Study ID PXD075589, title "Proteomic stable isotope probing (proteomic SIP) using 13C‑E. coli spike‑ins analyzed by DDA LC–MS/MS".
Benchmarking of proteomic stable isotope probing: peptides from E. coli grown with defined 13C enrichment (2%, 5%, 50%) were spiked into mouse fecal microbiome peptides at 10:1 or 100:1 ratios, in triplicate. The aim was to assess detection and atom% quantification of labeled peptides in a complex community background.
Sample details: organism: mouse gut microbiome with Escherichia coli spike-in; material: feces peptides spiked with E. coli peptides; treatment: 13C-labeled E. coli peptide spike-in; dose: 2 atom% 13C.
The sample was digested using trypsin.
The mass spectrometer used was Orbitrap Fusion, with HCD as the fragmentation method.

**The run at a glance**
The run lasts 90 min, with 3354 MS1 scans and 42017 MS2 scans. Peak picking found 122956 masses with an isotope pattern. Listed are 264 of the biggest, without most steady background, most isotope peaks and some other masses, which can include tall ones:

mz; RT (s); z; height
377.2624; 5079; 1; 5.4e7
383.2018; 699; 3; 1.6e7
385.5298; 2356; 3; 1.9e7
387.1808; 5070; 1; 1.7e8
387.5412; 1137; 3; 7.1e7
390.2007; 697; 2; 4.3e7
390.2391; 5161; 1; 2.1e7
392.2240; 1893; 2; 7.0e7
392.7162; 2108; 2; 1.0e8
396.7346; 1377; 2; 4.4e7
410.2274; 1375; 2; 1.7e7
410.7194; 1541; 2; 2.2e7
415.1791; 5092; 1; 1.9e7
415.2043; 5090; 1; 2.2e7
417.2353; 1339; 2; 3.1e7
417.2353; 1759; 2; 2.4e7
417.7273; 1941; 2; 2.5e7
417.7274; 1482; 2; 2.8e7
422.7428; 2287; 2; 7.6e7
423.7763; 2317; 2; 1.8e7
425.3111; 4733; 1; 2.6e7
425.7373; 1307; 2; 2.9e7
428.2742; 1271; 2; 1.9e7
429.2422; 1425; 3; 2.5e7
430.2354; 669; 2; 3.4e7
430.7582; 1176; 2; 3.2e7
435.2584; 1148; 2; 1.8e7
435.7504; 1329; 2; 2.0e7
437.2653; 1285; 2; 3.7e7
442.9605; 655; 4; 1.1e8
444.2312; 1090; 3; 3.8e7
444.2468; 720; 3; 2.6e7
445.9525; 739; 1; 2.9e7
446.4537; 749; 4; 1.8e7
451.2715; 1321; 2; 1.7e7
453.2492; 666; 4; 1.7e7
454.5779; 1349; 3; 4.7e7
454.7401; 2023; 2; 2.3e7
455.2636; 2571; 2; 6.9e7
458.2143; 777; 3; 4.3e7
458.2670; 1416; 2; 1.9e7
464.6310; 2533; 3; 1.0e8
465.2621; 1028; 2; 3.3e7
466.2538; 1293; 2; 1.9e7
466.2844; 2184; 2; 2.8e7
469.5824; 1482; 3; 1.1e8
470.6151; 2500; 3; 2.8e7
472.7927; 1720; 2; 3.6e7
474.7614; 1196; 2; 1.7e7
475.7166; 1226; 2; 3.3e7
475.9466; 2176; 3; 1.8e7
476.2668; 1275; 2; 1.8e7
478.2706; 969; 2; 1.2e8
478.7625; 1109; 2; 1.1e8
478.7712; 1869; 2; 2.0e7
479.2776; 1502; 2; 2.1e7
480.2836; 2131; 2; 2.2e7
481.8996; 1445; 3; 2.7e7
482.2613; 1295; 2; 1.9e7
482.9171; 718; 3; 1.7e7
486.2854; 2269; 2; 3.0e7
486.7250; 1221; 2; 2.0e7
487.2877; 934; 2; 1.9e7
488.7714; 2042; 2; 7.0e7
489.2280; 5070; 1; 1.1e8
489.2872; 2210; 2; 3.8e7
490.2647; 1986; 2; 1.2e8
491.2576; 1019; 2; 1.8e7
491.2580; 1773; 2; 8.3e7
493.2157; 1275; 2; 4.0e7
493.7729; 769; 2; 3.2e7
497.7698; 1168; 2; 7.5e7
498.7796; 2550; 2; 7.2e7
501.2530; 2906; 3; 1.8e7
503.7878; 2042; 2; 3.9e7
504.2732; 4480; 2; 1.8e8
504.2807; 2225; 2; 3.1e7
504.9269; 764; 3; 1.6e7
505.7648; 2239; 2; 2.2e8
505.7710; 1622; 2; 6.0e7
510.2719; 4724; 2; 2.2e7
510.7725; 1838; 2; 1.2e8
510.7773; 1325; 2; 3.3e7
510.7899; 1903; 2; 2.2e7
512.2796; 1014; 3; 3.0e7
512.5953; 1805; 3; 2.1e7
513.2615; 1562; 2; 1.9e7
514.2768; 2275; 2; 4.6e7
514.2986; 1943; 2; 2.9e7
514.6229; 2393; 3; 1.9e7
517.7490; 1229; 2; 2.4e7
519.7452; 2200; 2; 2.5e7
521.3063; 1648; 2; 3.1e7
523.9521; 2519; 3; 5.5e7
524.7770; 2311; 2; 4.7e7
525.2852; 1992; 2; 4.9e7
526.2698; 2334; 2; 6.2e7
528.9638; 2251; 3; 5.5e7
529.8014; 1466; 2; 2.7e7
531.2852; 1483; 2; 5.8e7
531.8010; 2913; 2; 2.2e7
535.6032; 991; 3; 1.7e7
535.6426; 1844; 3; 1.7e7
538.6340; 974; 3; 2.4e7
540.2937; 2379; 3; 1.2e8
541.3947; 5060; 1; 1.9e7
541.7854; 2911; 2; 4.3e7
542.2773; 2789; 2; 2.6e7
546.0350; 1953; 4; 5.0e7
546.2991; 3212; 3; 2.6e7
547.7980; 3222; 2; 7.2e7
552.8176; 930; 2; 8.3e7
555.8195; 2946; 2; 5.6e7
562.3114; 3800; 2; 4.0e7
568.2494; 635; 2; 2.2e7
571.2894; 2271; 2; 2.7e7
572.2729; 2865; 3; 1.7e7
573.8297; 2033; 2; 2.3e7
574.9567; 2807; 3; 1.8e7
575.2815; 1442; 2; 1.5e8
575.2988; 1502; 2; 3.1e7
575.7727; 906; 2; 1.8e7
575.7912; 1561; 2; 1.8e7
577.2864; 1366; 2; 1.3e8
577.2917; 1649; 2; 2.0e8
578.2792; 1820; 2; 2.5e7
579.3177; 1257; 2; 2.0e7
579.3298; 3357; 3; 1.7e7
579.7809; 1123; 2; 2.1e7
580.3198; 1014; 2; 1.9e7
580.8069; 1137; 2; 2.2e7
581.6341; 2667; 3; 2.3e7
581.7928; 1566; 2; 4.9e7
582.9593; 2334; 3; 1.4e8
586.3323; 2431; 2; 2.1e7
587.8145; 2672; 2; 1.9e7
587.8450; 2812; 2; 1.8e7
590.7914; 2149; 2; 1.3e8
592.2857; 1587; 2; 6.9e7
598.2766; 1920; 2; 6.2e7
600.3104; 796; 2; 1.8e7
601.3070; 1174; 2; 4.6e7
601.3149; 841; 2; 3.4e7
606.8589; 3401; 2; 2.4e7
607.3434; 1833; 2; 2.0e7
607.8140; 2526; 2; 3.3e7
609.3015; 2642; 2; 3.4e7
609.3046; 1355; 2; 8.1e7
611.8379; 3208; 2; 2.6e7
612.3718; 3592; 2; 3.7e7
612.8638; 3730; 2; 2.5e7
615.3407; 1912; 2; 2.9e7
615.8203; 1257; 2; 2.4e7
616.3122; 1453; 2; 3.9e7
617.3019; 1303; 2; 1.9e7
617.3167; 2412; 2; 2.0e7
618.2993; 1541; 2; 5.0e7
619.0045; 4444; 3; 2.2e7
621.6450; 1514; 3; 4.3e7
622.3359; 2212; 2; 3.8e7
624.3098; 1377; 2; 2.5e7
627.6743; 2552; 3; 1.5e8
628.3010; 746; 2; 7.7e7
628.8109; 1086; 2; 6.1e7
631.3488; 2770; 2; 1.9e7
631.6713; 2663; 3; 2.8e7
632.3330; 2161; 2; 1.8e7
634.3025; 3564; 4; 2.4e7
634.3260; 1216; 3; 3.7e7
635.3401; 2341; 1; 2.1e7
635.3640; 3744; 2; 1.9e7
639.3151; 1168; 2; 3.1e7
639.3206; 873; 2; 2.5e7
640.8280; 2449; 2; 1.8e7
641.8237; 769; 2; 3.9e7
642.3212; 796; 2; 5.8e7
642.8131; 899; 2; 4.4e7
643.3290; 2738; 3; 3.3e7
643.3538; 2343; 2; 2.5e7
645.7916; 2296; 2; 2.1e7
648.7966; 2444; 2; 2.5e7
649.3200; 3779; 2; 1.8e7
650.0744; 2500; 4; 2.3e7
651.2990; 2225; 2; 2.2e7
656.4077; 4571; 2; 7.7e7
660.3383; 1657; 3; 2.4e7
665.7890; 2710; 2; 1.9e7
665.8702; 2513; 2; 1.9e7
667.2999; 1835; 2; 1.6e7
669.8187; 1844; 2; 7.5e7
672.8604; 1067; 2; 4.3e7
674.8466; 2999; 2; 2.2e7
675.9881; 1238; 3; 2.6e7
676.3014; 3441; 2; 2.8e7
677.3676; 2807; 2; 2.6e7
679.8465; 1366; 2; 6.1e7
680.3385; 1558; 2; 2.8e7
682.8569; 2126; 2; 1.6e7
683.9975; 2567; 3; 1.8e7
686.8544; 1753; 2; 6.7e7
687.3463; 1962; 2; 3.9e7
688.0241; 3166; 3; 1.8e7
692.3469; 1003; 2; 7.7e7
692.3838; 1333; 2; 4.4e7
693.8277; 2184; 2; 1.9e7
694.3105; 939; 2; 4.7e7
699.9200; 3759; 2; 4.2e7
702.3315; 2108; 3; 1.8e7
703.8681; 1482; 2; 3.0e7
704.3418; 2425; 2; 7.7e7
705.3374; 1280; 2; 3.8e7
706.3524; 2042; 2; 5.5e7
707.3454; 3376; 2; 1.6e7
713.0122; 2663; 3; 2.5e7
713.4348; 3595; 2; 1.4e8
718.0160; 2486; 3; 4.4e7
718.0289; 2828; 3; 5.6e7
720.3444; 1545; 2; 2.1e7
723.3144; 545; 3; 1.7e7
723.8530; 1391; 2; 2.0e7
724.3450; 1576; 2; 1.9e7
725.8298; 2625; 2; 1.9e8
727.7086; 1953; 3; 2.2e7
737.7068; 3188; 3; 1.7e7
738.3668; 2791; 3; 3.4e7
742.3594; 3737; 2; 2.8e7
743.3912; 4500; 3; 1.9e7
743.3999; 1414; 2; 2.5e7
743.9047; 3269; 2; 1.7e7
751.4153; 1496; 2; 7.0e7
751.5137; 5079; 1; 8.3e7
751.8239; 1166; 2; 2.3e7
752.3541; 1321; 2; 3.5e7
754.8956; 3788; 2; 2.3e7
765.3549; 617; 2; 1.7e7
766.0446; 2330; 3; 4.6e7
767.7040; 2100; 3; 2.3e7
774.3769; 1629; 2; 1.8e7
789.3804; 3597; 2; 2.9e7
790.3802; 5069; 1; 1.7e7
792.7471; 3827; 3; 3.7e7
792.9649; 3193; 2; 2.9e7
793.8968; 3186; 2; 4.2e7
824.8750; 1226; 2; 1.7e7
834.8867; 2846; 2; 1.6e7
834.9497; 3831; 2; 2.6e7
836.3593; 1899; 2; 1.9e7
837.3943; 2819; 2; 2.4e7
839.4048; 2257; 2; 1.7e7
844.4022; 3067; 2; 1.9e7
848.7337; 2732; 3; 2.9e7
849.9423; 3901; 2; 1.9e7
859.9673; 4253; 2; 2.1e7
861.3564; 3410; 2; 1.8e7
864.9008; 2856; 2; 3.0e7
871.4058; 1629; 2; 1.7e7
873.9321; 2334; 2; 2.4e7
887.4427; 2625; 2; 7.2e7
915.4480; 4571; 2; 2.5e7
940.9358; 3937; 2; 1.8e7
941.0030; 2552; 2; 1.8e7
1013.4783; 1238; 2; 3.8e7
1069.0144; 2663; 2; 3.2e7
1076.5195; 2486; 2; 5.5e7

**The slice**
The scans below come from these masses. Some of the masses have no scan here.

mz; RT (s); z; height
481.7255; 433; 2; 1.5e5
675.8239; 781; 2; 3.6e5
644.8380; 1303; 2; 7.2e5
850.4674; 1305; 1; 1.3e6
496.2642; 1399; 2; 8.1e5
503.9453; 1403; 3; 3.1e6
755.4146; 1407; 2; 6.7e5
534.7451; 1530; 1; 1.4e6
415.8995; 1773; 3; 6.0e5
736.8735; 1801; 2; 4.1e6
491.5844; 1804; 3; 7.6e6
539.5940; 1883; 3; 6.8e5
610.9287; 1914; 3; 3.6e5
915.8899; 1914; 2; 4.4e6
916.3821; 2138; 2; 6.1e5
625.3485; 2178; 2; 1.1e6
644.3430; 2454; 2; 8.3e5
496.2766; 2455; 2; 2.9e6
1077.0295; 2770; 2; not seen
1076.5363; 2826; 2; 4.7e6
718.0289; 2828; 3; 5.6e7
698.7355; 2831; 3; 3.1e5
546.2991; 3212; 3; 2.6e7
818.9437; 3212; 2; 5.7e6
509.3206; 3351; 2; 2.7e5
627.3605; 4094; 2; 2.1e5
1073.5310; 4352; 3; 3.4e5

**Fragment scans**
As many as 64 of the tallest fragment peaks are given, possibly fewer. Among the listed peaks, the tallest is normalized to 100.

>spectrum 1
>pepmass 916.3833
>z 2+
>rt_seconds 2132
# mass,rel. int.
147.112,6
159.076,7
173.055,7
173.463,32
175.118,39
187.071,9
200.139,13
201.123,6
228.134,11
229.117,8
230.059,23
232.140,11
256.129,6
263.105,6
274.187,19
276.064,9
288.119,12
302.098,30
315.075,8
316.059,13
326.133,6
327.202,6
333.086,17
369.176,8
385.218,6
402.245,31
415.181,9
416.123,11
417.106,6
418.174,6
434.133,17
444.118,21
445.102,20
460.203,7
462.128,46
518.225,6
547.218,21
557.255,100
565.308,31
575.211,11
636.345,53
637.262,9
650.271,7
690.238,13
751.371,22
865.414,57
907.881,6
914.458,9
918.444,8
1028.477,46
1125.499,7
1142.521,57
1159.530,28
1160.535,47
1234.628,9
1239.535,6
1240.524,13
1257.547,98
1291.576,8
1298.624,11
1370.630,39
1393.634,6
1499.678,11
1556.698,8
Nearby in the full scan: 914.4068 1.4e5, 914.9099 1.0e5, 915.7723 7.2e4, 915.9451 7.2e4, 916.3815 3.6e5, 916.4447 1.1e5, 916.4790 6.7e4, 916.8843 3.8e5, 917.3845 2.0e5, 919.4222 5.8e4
Assignments: 175.12 -> y1 | 274.19 -> y2 | 402.25 -> y3 | 565.31 -> y4 | 636.35 -> y5 | 751.37 -> y6 | 865.41 -> y7 | 1028.48 -> y8 | 1142.52 -> y9 | 1257.55 -> y10 | 1370.63 -> y11 | 1499.68 -> y12 | 1556.70 -> y13 | 276.06 -> b2 | 333.09 -> b3 | 462.13 -> b4 | 575.21 -> b5 | 690.24 -> b6 | 385.22 -> y3-NH3 | 1125.50 -> y9-NH3 | 1239.54 -> y10-H2O | 1240.52 -> y10-NH3 | 315.08 -> b3-H2O | 316.06 -> b3-NH3 | 444.12 -> b4-H2O | 445.10 -> b4-NH3 | 434.13 -> a4 | 547.22 -> a5 | 159.08 -> GE-CO internal | 173.06 -> N[Deamidated]G internal | 187.07 -> GE internal | 200.14 -> QV-CO internal | 201.12 -> ID-CO internal | 228.13 -> QV internal | 229.12 -> ID internal | 302.10 -> N[Deamidated]GE internal | 415.18 -> N[Deamidated]GEI internal
Sequence: C[Carbamidomethyl]N[Deamidated]GEIDNYNDAYQVR
Probability correct: 0.99

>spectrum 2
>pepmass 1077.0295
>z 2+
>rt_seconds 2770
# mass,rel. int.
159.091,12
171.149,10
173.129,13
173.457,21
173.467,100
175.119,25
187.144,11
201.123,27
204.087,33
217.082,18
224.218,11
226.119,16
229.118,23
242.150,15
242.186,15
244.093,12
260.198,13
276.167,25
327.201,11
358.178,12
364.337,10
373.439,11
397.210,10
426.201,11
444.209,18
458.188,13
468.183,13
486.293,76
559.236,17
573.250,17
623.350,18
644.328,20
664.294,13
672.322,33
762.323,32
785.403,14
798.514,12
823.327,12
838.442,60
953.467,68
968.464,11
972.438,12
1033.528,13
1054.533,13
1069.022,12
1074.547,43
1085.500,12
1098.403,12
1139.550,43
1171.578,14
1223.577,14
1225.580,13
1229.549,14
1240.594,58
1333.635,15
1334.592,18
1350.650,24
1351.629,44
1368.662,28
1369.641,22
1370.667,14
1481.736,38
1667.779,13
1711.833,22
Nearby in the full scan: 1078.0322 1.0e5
Assignments: 260.20 -> y2 | 486.29 -> y4 | 623.35 -> y5 | 838.44 -> y7 | 953.47 -> y8 | 1139.55 -> y9 | 1240.59 -> y10 | 1368.66 -> y11 | 1481.74 -> y12 | 229.12 -> b2 | 559.24 -> b6 | 672.32 -> b7 | 785.40 -> b8 | 1667.78 -> b15 | 242.19 -> y2-H2O | 1223.58 -> y10-NH3 | 1350.65 -> y11-H2O | 1351.63 -> y11-NH3 | 201.12 -> a2 | 644.33 -> a7 | 217.08 -> ES internal | 242.15 -> IQ internal | 244.09 -> EGG internal | 468.18 -> N[Deamidated]SQH internal | 159.09 -> W immonium
Sequence: VESEGGLIQTWN[Deamidated]SQHPELK
Probability correct: 0.99

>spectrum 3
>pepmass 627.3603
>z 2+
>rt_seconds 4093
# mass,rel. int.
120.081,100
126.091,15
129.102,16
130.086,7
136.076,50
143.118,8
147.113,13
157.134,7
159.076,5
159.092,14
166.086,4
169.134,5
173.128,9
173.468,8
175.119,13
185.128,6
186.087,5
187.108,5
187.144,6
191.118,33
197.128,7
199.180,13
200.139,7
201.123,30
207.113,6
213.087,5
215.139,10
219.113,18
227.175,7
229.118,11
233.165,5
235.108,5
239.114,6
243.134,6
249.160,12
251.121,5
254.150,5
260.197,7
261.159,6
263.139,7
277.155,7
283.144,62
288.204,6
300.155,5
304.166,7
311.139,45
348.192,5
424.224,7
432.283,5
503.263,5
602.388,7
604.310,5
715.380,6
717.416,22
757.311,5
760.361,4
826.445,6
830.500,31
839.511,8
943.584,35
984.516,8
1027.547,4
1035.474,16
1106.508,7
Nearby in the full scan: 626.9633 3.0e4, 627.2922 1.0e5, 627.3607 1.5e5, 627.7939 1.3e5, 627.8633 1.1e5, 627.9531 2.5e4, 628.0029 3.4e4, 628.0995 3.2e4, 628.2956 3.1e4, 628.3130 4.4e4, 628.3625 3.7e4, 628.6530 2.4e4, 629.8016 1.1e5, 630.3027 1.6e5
Assignments: 147.11 -> y1 | 432.28 -> y4 | 602.39 -> y6 | 717.42 -> y7 | 830.50 -> y8 | 943.58 -> y9 | 311.14 -> b2 | 424.22 -> b3 | 129.10 -> y1-H2O | 130.09 -> y1-NH3 | 200.14 -> y2-H2O | 201.12 -> y2-NH3 | 283.14 -> a2 | 157.13 -> LA-CO internal | 185.13 -> LA internal | 187.14 -> TL-CO internal | 197.13 -> TL-H2O internal | 199.18 -> II-CO internal | 215.14 -> TL internal | 227.18 -> II internal | 229.12 -> ID internal | 249.16 -> YI-CO internal | 277.16 -> YI internal | 300.16 -> IDA internal | 120.08 -> F immonium | 136.08 -> Y immonium
Sequence: FYIIDAVTLAK
Probability correct: 0.99

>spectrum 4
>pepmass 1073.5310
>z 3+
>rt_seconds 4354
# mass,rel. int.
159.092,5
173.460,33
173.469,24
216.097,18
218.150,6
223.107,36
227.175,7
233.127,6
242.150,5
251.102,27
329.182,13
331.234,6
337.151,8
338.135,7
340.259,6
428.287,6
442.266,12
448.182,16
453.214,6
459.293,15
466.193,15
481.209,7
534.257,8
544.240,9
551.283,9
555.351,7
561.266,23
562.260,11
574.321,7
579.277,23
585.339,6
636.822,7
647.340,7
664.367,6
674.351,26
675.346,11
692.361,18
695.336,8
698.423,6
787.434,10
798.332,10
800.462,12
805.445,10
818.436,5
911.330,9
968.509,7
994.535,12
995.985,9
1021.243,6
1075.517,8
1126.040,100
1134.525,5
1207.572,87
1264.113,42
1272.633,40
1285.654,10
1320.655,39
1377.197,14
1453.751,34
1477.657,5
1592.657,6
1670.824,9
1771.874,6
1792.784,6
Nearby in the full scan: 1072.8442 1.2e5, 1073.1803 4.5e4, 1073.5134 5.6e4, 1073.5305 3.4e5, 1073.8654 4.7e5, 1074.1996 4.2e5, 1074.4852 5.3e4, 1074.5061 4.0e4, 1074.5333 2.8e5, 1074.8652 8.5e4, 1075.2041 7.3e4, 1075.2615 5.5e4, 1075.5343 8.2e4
Assignments: 218.15 -> y2 | 331.23 -> y3 | 459.29 -> y4 | 574.32 -> y5 | 1453.75 -> y13 | 995.99 -> y18(2+) | 1126.04 -> y20(2+) | 1207.57 -> y21(2+) | 1264.11 -> y22(2+) | 1320.66 -> y23(2+) | 1377.20 -> y24(2+) | 251.10 -> b2 | 338.14 -> b3 | 466.19 -> b4 | 579.28 -> b5 | 692.36 -> b6 | 805.45 -> b7 | 968.51 -> b8 | 1285.65 -> b11 | 442.27 -> y4-NH3 | 448.18 -> b4-H2O | 561.27 -> b5-H2O | 674.35 -> b6-H2O | 787.43 -> b7-H2O | 223.11 -> a2 | 551.28 -> a5 | 664.37 -> a6 | 216.10 -> SQ internal | 227.18 -> LL internal | 242.15 -> QL internal | 329.18 -> SQL internal | 340.26 -> LLL internal | 481.21 -> YPYG internal
Sequence: SYSQLLLYPYGYTSEPAPDKEELDQLAK
Probability correct: 0.99

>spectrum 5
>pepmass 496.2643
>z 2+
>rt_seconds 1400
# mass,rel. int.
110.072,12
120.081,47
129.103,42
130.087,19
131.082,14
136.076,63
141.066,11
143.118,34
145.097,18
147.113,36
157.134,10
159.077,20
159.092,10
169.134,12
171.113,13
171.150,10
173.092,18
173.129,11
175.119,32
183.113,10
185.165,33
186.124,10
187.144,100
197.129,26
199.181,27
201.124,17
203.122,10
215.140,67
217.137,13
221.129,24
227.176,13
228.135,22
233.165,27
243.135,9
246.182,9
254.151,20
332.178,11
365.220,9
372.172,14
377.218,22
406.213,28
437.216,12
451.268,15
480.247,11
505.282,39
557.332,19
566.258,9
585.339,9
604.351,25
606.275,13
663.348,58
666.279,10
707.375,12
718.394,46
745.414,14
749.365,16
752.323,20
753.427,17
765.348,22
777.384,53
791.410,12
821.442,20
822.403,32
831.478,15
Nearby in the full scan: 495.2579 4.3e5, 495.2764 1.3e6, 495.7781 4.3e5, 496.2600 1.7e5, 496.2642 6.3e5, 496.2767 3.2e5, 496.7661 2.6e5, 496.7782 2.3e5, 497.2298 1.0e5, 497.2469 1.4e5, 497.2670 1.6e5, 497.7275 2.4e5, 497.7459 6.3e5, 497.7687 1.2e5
Assignments: none made
Sequence: unidentified

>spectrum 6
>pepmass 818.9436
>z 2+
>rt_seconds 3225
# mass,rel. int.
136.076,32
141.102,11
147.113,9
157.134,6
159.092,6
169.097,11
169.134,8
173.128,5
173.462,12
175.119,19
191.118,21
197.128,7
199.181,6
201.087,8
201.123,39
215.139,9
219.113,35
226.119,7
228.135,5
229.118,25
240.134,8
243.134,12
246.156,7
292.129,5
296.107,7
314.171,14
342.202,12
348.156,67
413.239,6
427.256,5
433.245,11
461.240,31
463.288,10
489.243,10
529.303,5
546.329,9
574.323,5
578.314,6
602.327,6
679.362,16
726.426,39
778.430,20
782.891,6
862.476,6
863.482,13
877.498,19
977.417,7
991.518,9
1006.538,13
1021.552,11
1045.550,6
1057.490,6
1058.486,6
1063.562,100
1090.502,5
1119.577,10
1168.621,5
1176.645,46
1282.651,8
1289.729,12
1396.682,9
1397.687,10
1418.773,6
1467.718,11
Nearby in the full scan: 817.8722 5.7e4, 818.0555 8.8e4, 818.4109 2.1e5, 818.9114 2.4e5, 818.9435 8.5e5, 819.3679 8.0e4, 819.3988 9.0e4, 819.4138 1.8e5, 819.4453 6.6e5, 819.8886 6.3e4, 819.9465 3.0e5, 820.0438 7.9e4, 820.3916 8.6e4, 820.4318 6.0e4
Assignments: 147.11 -> y1 | 463.29 -> y4 | 578.31 -> y5 | 679.36 -> y6 | 778.43 -> y7 | 877.50 -> y8 | 1006.54 -> y9 | 1063.56 -> y10 | 1176.65 -> y11 | 1289.73 -> y12 | 1418.77 -> y13 | 219.11 -> b2 | 348.16 -> b3 | 461.24 -> b4 | 574.32 -> b5 | 1045.55 -> y10-H2O | 191.12 -> a2 | 433.25 -> a4 | 546.33 -> a5 | 173.13 -> VT-CO internal | 201.09 -> AE internal | 201.12 -> VT internal | 215.14 -> EL-CO internal | 229.12 -> EV internal | 243.13 -> EL internal | 314.17 -> AEL internal | 413.24 -> ELLG internal | 427.26 -> AELL internal
Sequence: FAELLGEVVTN[Deamidated]STKK
Probability correct: 0.98

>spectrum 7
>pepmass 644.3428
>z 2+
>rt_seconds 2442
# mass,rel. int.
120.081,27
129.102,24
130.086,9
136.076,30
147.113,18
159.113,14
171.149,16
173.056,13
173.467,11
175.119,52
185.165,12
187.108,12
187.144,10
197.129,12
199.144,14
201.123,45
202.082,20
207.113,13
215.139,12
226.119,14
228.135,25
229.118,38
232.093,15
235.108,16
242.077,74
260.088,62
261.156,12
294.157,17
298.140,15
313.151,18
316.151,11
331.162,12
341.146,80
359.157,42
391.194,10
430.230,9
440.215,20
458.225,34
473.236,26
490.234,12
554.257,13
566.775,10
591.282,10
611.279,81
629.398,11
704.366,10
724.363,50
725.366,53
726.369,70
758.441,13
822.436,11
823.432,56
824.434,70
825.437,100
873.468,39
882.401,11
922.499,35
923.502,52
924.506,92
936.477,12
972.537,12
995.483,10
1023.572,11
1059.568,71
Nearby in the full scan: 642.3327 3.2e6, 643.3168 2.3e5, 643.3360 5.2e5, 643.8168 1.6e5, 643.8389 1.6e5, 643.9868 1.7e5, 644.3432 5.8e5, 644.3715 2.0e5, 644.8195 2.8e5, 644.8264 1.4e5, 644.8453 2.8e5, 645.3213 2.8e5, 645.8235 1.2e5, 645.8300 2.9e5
Assignments: 175.12 -> y1 | 629.40 -> y5 | 758.44 -> y6 | 873.47 -> y7 | 972.54 -> y8 | 1059.57 -> y9 | 229.12 -> b2 | 316.15 -> b3 | 298.14 -> b3-H2O | 201.12 -> a2
Sequence: VESVDEVEIIR
Probability correct: 0.99

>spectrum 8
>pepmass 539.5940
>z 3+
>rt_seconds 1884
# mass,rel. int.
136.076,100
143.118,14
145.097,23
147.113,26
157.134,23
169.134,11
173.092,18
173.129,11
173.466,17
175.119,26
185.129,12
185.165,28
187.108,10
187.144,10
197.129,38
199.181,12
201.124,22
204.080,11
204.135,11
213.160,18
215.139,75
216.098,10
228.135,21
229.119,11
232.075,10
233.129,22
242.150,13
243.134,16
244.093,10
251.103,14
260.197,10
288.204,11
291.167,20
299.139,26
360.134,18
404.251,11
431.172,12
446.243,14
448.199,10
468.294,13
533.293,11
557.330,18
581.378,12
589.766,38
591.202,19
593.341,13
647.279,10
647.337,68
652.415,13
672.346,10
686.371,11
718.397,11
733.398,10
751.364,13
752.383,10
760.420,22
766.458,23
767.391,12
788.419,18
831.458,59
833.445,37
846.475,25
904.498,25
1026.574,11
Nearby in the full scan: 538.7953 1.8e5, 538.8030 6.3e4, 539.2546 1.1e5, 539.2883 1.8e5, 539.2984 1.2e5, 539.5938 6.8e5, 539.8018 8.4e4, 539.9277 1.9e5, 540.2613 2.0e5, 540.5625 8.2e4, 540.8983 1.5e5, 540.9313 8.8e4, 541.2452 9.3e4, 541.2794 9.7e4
Assignments: 147.11 -> y1 | 260.20 -> y2 | 468.29 -> y4 | 581.38 -> y5 | 652.42 -> y6 | 766.46 -> y7 | 1026.57 -> y9 | 232.08 -> b2 | 360.13 -> b3 | 431.17 -> b4 | 591.20 -> b5 | 204.08 -> a2 | 136.08 -> Y immonium
Sequence: C[Carbamidomethyl]AQAC[Carbamidomethyl]PYNAIAHLK
Probability correct: 0.99

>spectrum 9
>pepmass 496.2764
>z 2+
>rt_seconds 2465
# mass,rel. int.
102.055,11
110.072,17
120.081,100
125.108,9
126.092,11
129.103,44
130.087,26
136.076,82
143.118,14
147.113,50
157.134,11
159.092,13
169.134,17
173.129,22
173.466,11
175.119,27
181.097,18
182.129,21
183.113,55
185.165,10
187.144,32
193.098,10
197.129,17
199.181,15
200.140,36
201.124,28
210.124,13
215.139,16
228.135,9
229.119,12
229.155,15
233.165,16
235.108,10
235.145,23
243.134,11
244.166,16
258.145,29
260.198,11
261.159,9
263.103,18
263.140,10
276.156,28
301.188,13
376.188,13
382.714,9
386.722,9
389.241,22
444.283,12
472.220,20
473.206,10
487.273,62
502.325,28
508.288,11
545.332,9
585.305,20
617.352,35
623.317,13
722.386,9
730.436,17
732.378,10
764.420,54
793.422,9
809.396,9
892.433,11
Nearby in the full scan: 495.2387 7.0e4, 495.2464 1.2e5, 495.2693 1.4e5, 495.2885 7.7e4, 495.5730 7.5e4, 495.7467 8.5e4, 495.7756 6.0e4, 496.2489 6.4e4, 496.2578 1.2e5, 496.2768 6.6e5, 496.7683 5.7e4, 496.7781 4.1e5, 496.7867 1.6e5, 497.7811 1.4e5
Assignments: 147.11 -> y1 | 260.20 -> y2 | 502.33 -> y4 | 617.35 -> y5 | 764.42 -> y6 | 382.71 -> y6(2+) | 228.14 -> b2 | 129.10 -> y1-H2O | 130.09 -> y1-NH3 | 210.12 -> b2-H2O | 472.22 -> b4-H2O | 473.21 -> b4-NH3 | 200.14 -> a2 | 487.27 -> precursor-H2O(2+) | 102.06 -> E immonium | 120.08 -> F immonium
Sequence: QVFDELLK
Probability correct: 0.80
Lower-ranked matches: something else - 0.20

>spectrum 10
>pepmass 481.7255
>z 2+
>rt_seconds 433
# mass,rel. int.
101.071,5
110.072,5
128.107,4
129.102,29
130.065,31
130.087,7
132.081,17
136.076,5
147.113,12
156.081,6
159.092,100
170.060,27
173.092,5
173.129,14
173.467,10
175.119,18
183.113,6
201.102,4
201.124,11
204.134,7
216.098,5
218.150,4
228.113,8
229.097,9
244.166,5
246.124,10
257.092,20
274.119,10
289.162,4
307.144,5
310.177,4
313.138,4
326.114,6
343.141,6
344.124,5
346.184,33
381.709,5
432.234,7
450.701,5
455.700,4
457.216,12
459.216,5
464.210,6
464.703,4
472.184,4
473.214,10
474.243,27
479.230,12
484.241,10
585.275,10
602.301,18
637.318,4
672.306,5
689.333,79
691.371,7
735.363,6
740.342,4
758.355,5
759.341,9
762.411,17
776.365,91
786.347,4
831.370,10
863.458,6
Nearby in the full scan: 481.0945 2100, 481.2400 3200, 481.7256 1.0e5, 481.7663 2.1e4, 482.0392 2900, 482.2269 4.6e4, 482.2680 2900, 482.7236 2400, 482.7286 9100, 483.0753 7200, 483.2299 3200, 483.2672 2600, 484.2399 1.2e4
Assignments: 175.12 -> y1 | 289.16 -> y2 | 346.18 -> y3 | 474.24 -> y4 | 602.30 -> y5 | 689.33 -> y6 | 776.37 -> y7 | 274.12 -> b2 | 457.22 -> y4-NH3 | 585.28 -> y5-NH3 | 672.31 -> y6-NH3 | 758.36 -> y7-H2O | 759.34 -> y7-NH3 | 343.14 -> b3-H2O | 472.18 -> b4-NH3 | 246.12 -> a2 | 473.21 -> precursor-NH3(2+) | 216.10 -> SQ internal | 101.07 -> Q immonium | 159.09 -> W immonium
Sequence: WSSQQGNR
Probability correct: 0.99

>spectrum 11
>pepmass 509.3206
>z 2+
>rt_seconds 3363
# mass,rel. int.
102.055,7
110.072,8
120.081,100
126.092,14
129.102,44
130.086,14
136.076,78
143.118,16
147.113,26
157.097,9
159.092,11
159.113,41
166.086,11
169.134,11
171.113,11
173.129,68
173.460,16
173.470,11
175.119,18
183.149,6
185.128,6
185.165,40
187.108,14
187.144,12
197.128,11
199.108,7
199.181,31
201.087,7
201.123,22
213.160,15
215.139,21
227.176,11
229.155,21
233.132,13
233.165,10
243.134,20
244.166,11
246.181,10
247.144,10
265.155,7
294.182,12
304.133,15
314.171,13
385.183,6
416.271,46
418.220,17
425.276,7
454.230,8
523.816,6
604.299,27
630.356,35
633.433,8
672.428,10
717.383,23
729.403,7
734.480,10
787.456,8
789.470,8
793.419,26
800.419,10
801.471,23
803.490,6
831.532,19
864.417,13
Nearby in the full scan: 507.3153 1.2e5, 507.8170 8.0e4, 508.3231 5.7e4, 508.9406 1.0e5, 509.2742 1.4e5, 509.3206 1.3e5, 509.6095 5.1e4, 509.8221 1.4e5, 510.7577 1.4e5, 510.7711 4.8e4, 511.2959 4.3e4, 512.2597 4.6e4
Assignments: 147.11 -> y1 | 294.18 -> y2 | 633.43 -> y5 | 734.48 -> y6 | 831.53 -> y7 | 416.27 -> y7(2+) | 187.11 -> b2 | 129.10 -> y1-H2O | 130.09 -> y1-NH3 | 159.11 -> a2 | 425.28 -> PTLI internal | 120.08 -> F immonium
Sequence: SVPTLIIFK
Probability correct: 0.80
Lower-ranked matches: something else - 0.20

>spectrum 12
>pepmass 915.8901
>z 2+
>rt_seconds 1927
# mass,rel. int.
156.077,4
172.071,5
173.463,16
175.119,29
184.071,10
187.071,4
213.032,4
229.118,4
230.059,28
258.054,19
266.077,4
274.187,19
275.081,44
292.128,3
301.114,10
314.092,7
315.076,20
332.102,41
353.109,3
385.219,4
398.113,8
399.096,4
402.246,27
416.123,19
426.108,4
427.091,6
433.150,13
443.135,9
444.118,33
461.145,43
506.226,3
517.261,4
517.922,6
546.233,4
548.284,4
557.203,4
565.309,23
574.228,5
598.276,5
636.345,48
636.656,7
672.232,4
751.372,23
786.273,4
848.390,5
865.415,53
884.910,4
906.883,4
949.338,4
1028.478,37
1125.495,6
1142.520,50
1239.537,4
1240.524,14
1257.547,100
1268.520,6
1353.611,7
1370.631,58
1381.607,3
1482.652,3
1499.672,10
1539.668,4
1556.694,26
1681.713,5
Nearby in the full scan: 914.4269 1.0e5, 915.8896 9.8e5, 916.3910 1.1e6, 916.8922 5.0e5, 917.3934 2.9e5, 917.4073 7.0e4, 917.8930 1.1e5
Compared with scan 1, this peptide measures about 0.99 Da lighter. The peaks in common include that scan's y6, y7, y8, y9, y10, y11, y12 and y13. Shifted by that mass: that scan's b2 to 275.08, b3 to 332.10, b4 to 461.15, b5 to 574.23.
Assignments: 175.12 -> y1 | 274.19 -> y2 | 402.25 -> y3 | 565.31 -> y4 | 636.35 -> y5 | 751.37 -> y6 | 865.42 -> y7 | 1028.48 -> y8 | 1142.52 -> y9 | 1257.55 -> y10 | 1370.63 -> y11 | 1499.67 -> y12 | 1556.69 -> y13 | 275.08 -> b2 | 332.10 -> b3 | 461.15 -> b4 | 574.23 -> b5 | 385.22 -> y3-NH3 | 548.28 -> y4-NH3 | 848.39 -> y7-NH3 | 506.23 -> y8-NH3(2+) | 1125.50 -> y9-NH3 | 1239.54 -> y10-H2O | 1240.52 -> y10-NH3 | 1353.61 -> y11-NH3 | 1482.65 -> y12-NH3 | 1539.67 -> y13-NH3 | 258.05 -> b2-NH3 | 314.09 -> b3-H2O | 315.08 -> b3-NH3 | 443.14 -> b4-H2O | 444.12 -> b4-NH3 | 557.20 -> b5-NH3 | 672.23 -> b6-NH3 | 786.27 -> b7-NH3 | 949.34 -> b8-NH3 | 433.15 -> a4 | 546.23 -> a5 | 906.88 -> precursor-H2O(2+) | 172.07 -> NG internal | 187.07 -> GE internal | 229.12 -> ID internal | 292.13 -> YQ internal | 301.11 -> NGE internal
Sequence: C[Carbamidomethyl]NGEIDNYNDAYQVR
Probability correct: 0.99

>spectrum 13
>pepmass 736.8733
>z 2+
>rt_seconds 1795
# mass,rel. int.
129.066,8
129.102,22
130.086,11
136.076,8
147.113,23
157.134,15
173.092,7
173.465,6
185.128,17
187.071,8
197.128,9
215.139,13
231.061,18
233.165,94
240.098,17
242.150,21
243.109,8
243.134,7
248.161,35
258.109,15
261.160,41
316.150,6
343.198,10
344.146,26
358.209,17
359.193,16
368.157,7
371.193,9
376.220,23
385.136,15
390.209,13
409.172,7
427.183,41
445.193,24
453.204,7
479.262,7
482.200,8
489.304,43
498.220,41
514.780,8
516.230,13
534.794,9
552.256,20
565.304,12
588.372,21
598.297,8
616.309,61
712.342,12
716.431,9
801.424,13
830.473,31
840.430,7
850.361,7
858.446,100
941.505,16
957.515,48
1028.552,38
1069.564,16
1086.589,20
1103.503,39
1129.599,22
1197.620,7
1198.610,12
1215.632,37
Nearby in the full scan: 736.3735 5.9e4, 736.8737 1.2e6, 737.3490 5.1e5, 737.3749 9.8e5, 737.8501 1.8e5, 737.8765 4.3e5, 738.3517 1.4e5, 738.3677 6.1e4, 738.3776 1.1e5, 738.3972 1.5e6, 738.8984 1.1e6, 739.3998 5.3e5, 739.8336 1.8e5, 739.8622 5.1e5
Assignments: 147.11 -> y1 | 390.21 -> y3 | 616.31 -> y5 | 801.42 -> y7 | 858.45 -> y8 | 957.52 -> y9 | 479.26 -> y9(2+) | 1028.55 -> y10 | 514.78 -> y10(2+) | 1129.60 -> y11 | 565.30 -> y11(2+) | 231.06 -> b2 | 344.15 -> b3 | 445.19 -> b4 | 516.23 -> b5 | 129.10 -> y1-H2O | 130.09 -> y1-NH3 | 598.30 -> y5-H2O | 840.43 -> y8-H2O | 427.18 -> b4-H2O | 498.22 -> b5-H2O | 316.15 -> a3 | 173.09 -> TA internal | 187.07 -> EG internal | 197.13 -> LT-H2O internal | 215.14 -> LT internal
Sequence: DDLTAVGGKPEGWK
Probability correct: 0.99

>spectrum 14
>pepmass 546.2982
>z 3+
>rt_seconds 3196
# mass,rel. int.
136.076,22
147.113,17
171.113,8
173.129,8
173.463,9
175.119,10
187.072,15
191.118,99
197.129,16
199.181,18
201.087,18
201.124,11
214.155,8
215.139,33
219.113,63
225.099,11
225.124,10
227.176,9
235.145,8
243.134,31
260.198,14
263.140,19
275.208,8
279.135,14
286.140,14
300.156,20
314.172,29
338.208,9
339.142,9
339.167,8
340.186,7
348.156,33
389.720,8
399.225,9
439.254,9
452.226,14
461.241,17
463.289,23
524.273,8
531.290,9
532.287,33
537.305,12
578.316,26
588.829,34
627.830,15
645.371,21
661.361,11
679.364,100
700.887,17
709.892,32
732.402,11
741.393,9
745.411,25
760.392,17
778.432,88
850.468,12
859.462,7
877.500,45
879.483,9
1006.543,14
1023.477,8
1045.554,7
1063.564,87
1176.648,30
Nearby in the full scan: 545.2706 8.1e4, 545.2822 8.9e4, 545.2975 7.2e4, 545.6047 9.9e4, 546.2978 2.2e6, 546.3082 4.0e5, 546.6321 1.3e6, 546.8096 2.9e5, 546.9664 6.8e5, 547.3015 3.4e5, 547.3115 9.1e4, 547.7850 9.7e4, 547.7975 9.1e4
Same neutral mass as scan 6, at another charge and at about the same time. The peaks in common include that scan's y4, y5, y6, y7, y8, y9, y10 and y11.
Assignments: 147.11 -> y1 | 275.21 -> y2 | 463.29 -> y4 | 578.32 -> y5 | 679.36 -> y6 | 340.19 -> y6(2+) | 778.43 -> y7 | 389.72 -> y7(2+) | 877.50 -> y8 | 439.25 -> y8(2+) | 1006.54 -> y9 | 1063.56 -> y10 | 532.29 -> y10(2+) | 1176.65 -> y11 | 588.83 -> y11(2+) | 645.37 -> y12(2+) | 709.89 -> y13(2+) | 745.41 -> y14(2+) | 219.11 -> b2 | 348.16 -> b3 | 461.24 -> b4 | 760.39 -> b7 | 859.46 -> b8 | 1045.55 -> y10-H2O | 700.89 -> y13-H2O(2+) | 191.12 -> a2 | 171.11 -> LG internal | 173.13 -> VT-CO internal | 187.07 -> GE internal | 199.18 -> LL-CO internal | 201.09 -> AE internal | 201.12 -> VT internal | 215.14 -> EL-CO internal | 225.12 -> EL-H2O internal | 227.18 -> LL internal | 243.13 -> EL internal | 286.14 -> GEV internal | 300.16 -> LGE internal | 314.17 -> AEL internal | 399.23 -> LGEV internal
Sequence: FAELLGEVVTN[Deamidated]STKK
Probability correct: 0.99

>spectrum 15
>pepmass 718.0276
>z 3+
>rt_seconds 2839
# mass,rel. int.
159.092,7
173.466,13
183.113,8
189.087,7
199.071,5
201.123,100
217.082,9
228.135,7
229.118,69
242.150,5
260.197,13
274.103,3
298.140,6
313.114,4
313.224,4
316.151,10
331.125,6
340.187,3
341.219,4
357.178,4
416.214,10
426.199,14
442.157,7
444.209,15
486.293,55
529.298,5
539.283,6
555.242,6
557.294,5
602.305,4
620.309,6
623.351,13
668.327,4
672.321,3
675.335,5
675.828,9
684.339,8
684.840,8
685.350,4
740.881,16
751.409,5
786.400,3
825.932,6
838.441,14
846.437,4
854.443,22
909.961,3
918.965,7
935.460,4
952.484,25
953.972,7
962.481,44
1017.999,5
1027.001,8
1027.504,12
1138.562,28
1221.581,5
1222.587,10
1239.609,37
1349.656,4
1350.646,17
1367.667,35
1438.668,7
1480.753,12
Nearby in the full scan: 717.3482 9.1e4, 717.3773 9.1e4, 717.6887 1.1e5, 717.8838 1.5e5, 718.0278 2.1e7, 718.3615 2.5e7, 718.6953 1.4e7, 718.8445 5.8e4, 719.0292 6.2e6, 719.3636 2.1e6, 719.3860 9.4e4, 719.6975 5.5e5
Relative to scan 2, this peptide measures about 0.98 Da lighter. The peaks in common include that scan's b2, b7, y2, y4, y5 and y7. Moved by the same mass: scan 2's y8 to 952.48, y9 to 1138.56, y10 to 1239.61, y11 to 1367.67, y12 to 1480.75.
Assignments: 260.20 -> y2 | 486.29 -> y4 | 623.35 -> y5 | 751.41 -> y6 | 838.44 -> y7 | 952.48 -> y8 | 1138.56 -> y9 | 1239.61 -> y10 | 620.31 -> y10(2+) | 1367.67 -> y11 | 684.34 -> y11(2+) | 1480.75 -> y12 | 740.88 -> y12(2+) | 825.93 -> y14(2+) | 854.44 -> y15(2+) | 918.97 -> y16(2+) | 962.48 -> y17(2+) | 1027.00 -> y18(2+) | 229.12 -> b2 | 316.15 -> b3 | 672.32 -> b7 | 935.46 -> y8-NH3 | 1222.59 -> y10-NH3 | 1349.66 -> y11-H2O | 1350.65 -> y11-NH3 | 675.34 -> y11-H2O(2+) | 675.83 -> y11-NH3(2+) | 909.96 -> y16-H2O(2+) | 953.97 -> y17-NH3(2+) | 1018.00 -> y18-H2O(2+) | 298.14 -> b3-H2O | 201.12 -> a2 | 189.09 -> ES-CO internal | 199.07 -> ES-H2O internal | 217.08 -> ES internal | 228.14 -> GGL internal | 242.15 -> IQ internal | 274.10 -> SEG internal | 331.13 -> SEGG internal | 340.19 -> PEL internal | 341.22 -> GGLI internal | 357.18 -> EGGL internal | 159.09 -> W immonium | 684.84 -> y11(2+) isotope | 1027.50 -> y18(2+) isotope
Sequence: VESEGGLIQTWNSQHPELK
Probability correct: 0.99

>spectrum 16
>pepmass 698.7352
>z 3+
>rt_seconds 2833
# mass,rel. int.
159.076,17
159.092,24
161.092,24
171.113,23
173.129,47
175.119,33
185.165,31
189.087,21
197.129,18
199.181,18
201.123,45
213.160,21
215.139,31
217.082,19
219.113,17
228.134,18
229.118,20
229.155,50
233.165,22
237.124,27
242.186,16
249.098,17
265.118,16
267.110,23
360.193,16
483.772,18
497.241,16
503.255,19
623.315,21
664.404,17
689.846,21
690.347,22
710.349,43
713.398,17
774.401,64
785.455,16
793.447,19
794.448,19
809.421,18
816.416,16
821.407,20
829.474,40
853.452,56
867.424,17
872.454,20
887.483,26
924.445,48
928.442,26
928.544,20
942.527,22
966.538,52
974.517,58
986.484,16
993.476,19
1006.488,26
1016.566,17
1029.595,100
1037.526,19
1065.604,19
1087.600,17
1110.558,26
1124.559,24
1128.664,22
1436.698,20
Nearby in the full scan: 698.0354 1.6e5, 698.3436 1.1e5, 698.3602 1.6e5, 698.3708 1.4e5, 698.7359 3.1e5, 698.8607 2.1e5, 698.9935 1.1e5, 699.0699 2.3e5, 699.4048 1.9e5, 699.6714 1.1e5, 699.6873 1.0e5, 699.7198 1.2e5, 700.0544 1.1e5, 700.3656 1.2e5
Assignments: 173.13 -> y3(2+) | 829.47 -> y7 | 928.54 -> y8 | 1029.60 -> y9 | 1128.66 -> y10 | 242.19 -> b2 | 853.45 -> b9 | 966.54 -> b10 | 483.77 -> b10(2+) | 1065.60 -> b11 | 229.16 -> y2-NH3
Sequence: KLPGQTGGNIVTVQNLEVVK
Probability correct: 0.90

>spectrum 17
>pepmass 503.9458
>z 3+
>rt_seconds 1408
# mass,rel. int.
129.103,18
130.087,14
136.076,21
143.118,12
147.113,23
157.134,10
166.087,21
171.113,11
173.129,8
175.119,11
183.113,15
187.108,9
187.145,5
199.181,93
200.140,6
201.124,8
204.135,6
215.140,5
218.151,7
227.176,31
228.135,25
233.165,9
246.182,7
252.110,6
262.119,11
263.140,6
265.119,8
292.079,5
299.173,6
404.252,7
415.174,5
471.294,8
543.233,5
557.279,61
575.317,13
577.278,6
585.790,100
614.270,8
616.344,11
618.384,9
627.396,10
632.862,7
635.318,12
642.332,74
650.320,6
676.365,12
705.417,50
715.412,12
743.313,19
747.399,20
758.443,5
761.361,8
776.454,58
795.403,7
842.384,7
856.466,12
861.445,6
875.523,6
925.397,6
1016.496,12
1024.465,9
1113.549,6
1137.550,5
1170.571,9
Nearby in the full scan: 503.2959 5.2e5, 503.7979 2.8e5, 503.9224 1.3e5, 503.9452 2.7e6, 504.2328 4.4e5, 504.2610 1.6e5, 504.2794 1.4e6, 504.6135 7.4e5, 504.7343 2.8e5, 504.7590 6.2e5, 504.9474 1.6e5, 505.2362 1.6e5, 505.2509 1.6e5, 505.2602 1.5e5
Assignments: 147.11 -> y1 | 246.18 -> y2 | 471.29 -> y5 | 627.40 -> y6 | 856.47 -> y8 | 1016.50 -> y9 | 1113.55 -> y10 | 557.28 -> y10(2+) | 1170.57 -> y11 | 585.79 -> y11(2+) | 642.33 -> y12(2+) | 227.18 -> b2 | 129.10 -> y1-H2O | 130.09 -> y1-NH3 | 577.28 -> y11-NH3(2+) | 199.18 -> a2 | 143.12 -> IG-CO internal | 171.11 -> IG internal | 228.14 -> GAV internal
Sequence: LIIGPC[Carbamidomethyl]NDRPGAVK
Probability correct: 0.99

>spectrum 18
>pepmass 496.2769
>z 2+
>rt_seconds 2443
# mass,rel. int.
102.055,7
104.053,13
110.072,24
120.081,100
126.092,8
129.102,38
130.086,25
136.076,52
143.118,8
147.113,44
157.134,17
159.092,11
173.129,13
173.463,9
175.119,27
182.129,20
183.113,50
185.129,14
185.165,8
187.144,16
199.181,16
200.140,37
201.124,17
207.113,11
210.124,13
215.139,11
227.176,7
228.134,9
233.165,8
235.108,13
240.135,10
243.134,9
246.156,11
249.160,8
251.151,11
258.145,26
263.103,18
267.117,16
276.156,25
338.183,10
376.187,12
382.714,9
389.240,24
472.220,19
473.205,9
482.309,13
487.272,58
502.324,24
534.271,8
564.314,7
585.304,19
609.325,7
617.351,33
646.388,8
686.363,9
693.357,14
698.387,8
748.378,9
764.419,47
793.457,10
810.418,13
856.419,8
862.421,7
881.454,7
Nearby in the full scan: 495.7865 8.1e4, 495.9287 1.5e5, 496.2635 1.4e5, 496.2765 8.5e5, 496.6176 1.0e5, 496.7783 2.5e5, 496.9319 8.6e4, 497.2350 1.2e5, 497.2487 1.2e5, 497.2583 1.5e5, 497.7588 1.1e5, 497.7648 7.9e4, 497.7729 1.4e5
Assignments: 147.11 -> y1 | 276.16 -> y2 | 389.24 -> y3 | 502.32 -> y4 | 263.10 -> b2 | 376.19 -> b3 | 129.10 -> y1-H2O | 130.09 -> y1-NH3 | 258.15 -> y2-H2O | 472.22 -> b4-H2O | 473.21 -> b4-NH3 | 585.30 -> b5-H2O | 698.39 -> b6-H2O | 235.11 -> a2 | 487.27 -> precursor-H2O(2+) | 102.06 -> E immonium | 120.08 -> F immonium
Sequence: DFLNLLEK
Probability correct: 0.90

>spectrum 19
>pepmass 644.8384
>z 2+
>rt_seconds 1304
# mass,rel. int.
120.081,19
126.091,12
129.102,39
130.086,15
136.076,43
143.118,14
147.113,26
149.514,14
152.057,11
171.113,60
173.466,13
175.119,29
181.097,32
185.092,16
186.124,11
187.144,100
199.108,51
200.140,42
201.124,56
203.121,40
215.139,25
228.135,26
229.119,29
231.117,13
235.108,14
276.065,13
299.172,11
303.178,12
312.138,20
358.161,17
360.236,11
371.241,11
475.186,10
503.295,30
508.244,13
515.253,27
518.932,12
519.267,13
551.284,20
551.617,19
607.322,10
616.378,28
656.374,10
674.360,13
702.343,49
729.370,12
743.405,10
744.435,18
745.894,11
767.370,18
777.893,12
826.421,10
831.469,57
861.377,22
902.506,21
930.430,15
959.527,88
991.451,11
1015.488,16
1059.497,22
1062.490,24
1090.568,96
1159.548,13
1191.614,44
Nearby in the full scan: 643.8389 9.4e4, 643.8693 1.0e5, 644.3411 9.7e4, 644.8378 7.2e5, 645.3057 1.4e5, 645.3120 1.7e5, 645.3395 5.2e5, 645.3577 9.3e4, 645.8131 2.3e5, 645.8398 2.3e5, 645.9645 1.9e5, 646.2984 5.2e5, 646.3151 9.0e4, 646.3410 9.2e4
Assignments: 175.12 -> y1 | 303.18 -> y2 | 503.30 -> y4 | 616.38 -> y5 | 744.44 -> y6 | 831.47 -> y7 | 902.51 -> y8 | 959.53 -> y9 | 1090.57 -> y10 | 1191.61 -> y11 | 199.11 -> b2 | 181.10 -> b2-H2O | 312.14 -> b3-H2O | 171.11 -> a2
Sequence: PTMGASQITVQR
Probability correct: 0.99

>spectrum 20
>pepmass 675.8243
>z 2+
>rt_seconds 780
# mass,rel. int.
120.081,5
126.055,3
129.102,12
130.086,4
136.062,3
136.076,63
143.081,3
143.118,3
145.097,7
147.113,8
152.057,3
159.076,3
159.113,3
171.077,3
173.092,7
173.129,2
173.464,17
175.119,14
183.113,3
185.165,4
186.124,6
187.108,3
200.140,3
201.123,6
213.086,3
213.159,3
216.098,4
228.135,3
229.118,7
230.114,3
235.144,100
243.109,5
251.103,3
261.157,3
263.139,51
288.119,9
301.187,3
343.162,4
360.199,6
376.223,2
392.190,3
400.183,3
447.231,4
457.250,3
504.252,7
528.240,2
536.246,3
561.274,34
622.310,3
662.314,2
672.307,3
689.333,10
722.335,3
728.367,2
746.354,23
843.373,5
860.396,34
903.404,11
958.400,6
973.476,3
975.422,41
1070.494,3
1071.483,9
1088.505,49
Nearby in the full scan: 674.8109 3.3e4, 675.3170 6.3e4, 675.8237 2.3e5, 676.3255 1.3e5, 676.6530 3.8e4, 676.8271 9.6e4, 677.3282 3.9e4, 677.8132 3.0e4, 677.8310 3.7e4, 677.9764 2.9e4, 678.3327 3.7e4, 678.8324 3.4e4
Assignments: 175.12 -> y1 | 360.20 -> y3 | 447.23 -> y4 | 504.25 -> y5 | 561.27 -> y6 | 689.33 -> y7 | 746.35 -> y8 | 860.40 -> y9 | 975.42 -> y10 | 1088.51 -> y11 | 263.14 -> b2 | 376.22 -> b3 | 662.31 -> b6 | 672.31 -> y7-NH3 | 843.37 -> y9-NH3 | 958.40 -> y10-NH3 | 1070.49 -> y11-H2O | 1071.48 -> y11-NH3 | 536.25 -> y11-NH3(2+) | 235.14 -> a2 | 185.17 -> VL-CO internal | 201.12 -> LD-CO internal | 213.16 -> VL internal | 229.12 -> LD internal | 243.11 -> GQG internal | 343.16 -> LDN internal | 400.18 -> LDNG internal | 136.08 -> Y immonium
Sequence: YVLDNGQGGSGQR
Probability correct: 0.99

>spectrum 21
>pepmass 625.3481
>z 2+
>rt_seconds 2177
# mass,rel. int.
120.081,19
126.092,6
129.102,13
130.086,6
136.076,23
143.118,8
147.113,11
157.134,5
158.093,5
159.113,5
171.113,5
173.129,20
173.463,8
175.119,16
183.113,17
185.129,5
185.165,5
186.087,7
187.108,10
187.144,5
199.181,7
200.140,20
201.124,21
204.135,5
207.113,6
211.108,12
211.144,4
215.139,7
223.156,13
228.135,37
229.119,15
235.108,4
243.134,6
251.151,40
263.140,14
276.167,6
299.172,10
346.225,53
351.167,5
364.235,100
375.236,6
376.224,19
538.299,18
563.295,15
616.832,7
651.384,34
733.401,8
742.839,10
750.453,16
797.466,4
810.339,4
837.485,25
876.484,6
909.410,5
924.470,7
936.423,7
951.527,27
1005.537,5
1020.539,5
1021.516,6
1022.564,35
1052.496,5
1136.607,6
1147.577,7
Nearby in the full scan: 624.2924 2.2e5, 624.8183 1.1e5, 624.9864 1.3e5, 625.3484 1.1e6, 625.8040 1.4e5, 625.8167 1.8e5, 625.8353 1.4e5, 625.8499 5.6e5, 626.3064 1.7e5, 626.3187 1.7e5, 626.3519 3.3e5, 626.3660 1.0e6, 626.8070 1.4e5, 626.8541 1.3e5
Assignments: 175.12 -> y1 | 276.17 -> y2 | 375.24 -> y3 | 538.30 -> y4 | 651.38 -> y5 | 750.45 -> y6 | 837.49 -> y7 | 951.53 -> y8 | 1022.56 -> y9 | 1136.61 -> y10 | 228.14 -> b2 | 299.17 -> b3 | 158.09 -> y1-NH3 | 1005.54 -> y9-NH3 | 211.11 -> b2-NH3 | 200.14 -> a2 | 616.83 -> precursor-NH3(2+) | 376.22 -> VIY internal | 136.08 -> Y immonium
Sequence: LNANSVIYVTR
Probability correct: 0.99

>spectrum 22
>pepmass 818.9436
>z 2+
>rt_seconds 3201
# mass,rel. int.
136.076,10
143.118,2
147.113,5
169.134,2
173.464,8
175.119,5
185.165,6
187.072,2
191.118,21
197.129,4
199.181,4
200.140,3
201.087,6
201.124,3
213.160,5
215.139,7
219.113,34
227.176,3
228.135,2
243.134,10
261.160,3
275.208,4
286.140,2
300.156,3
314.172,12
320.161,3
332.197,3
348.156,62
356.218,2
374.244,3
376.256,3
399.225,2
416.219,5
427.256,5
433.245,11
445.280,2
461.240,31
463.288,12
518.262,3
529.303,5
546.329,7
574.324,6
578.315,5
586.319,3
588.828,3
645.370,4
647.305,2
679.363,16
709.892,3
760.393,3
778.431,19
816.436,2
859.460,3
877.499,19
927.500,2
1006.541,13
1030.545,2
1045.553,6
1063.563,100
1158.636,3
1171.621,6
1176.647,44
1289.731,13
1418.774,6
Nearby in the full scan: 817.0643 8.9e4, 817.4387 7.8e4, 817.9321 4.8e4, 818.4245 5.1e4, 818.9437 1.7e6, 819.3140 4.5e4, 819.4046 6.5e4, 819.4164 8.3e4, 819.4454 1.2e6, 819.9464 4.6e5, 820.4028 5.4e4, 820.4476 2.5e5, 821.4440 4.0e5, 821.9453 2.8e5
The same precursor as scan 6 and at about the same time. Recurring here: scan 6's y6, y7, y8, y9, y10, y11, y12 and y13.
Assignments: 147.11 -> y1 | 275.21 -> y2 | 376.26 -> y3 | 463.29 -> y4 | 578.32 -> y5 | 679.36 -> y6 | 778.43 -> y7 | 877.50 -> y8 | 1006.54 -> y9 | 1063.56 -> y10 | 1176.65 -> y11 | 588.83 -> y11(2+) | 1289.73 -> y12 | 645.37 -> y12(2+) | 1418.77 -> y13 | 709.89 -> y13(2+) | 219.11 -> b2 | 348.16 -> b3 | 461.24 -> b4 | 574.32 -> b5 | 760.39 -> b7 | 859.46 -> b8 | 445.28 -> y4-H2O | 1045.55 -> y10-H2O | 1158.64 -> y11-H2O | 191.12 -> a2 | 320.16 -> a3 | 433.25 -> a4 | 546.33 -> a5 | 187.07 -> GE internal | 199.18 -> LL-CO internal | 201.09 -> AE internal | 201.12 -> VT internal | 215.14 -> EL-CO internal | 227.18 -> LL internal | 243.13 -> EL internal | 286.14 -> GEV internal | 300.16 -> LGE internal | 314.17 -> AEL internal | 356.22 -> ELL internal | 399.23 -> LGEV internal | 427.26 -> AELL internal
Sequence: FAELLGEVVTN[Deamidated]STKK
Probability correct: 0.99

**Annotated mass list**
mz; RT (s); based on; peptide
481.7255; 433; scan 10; WSSQQGNR
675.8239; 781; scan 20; YVLDNGQGGSGQR
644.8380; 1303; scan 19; PTMGASQITVQR
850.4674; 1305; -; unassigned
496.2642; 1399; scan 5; unassigned
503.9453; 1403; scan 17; LIIGPC[Carbamidomethyl]NDRPGAVK
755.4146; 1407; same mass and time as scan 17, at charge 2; LIIGPC[Carbamidomethyl]NDRPGAVK
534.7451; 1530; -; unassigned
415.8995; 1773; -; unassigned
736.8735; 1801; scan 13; DDLTAVGGKPEGWK
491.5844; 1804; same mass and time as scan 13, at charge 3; DDLTAVGGKPEGWK
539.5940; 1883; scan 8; C[Carbamidomethyl]AQAC[Carbamidomethyl]PYNAIAHLK
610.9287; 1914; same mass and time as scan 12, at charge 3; C[Carbamidomethyl]NGEIDNYNDAYQVR
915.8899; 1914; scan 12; C[Carbamidomethyl]NGEIDNYNDAYQVR
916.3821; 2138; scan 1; C[Carbamidomethyl]N[Deamidated]GEIDNYNDAYQVR
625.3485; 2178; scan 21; LNANSVIYVTR
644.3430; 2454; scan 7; VESVDEVEIIR
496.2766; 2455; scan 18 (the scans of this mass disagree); DFLNLLEK
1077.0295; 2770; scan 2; VESEGGLIQTWN[Deamidated]SQHPELK
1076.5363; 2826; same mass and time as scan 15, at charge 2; VESEGGLIQTWNSQHPELK
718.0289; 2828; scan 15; VESEGGLIQTWNSQHPELK
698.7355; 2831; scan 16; KLPGQTGGNIVTVQNLEVVK
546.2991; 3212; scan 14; FAELLGEVVTN[Deamidated]STKK
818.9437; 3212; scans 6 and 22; FAELLGEVVTN[Deamidated]STKK
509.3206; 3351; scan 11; SVPTLIIFK (uncertain)
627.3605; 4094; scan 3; FYIIDAVTLAK
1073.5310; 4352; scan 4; SYSQLLLYPYGYTSEPAPDKEELDQLAK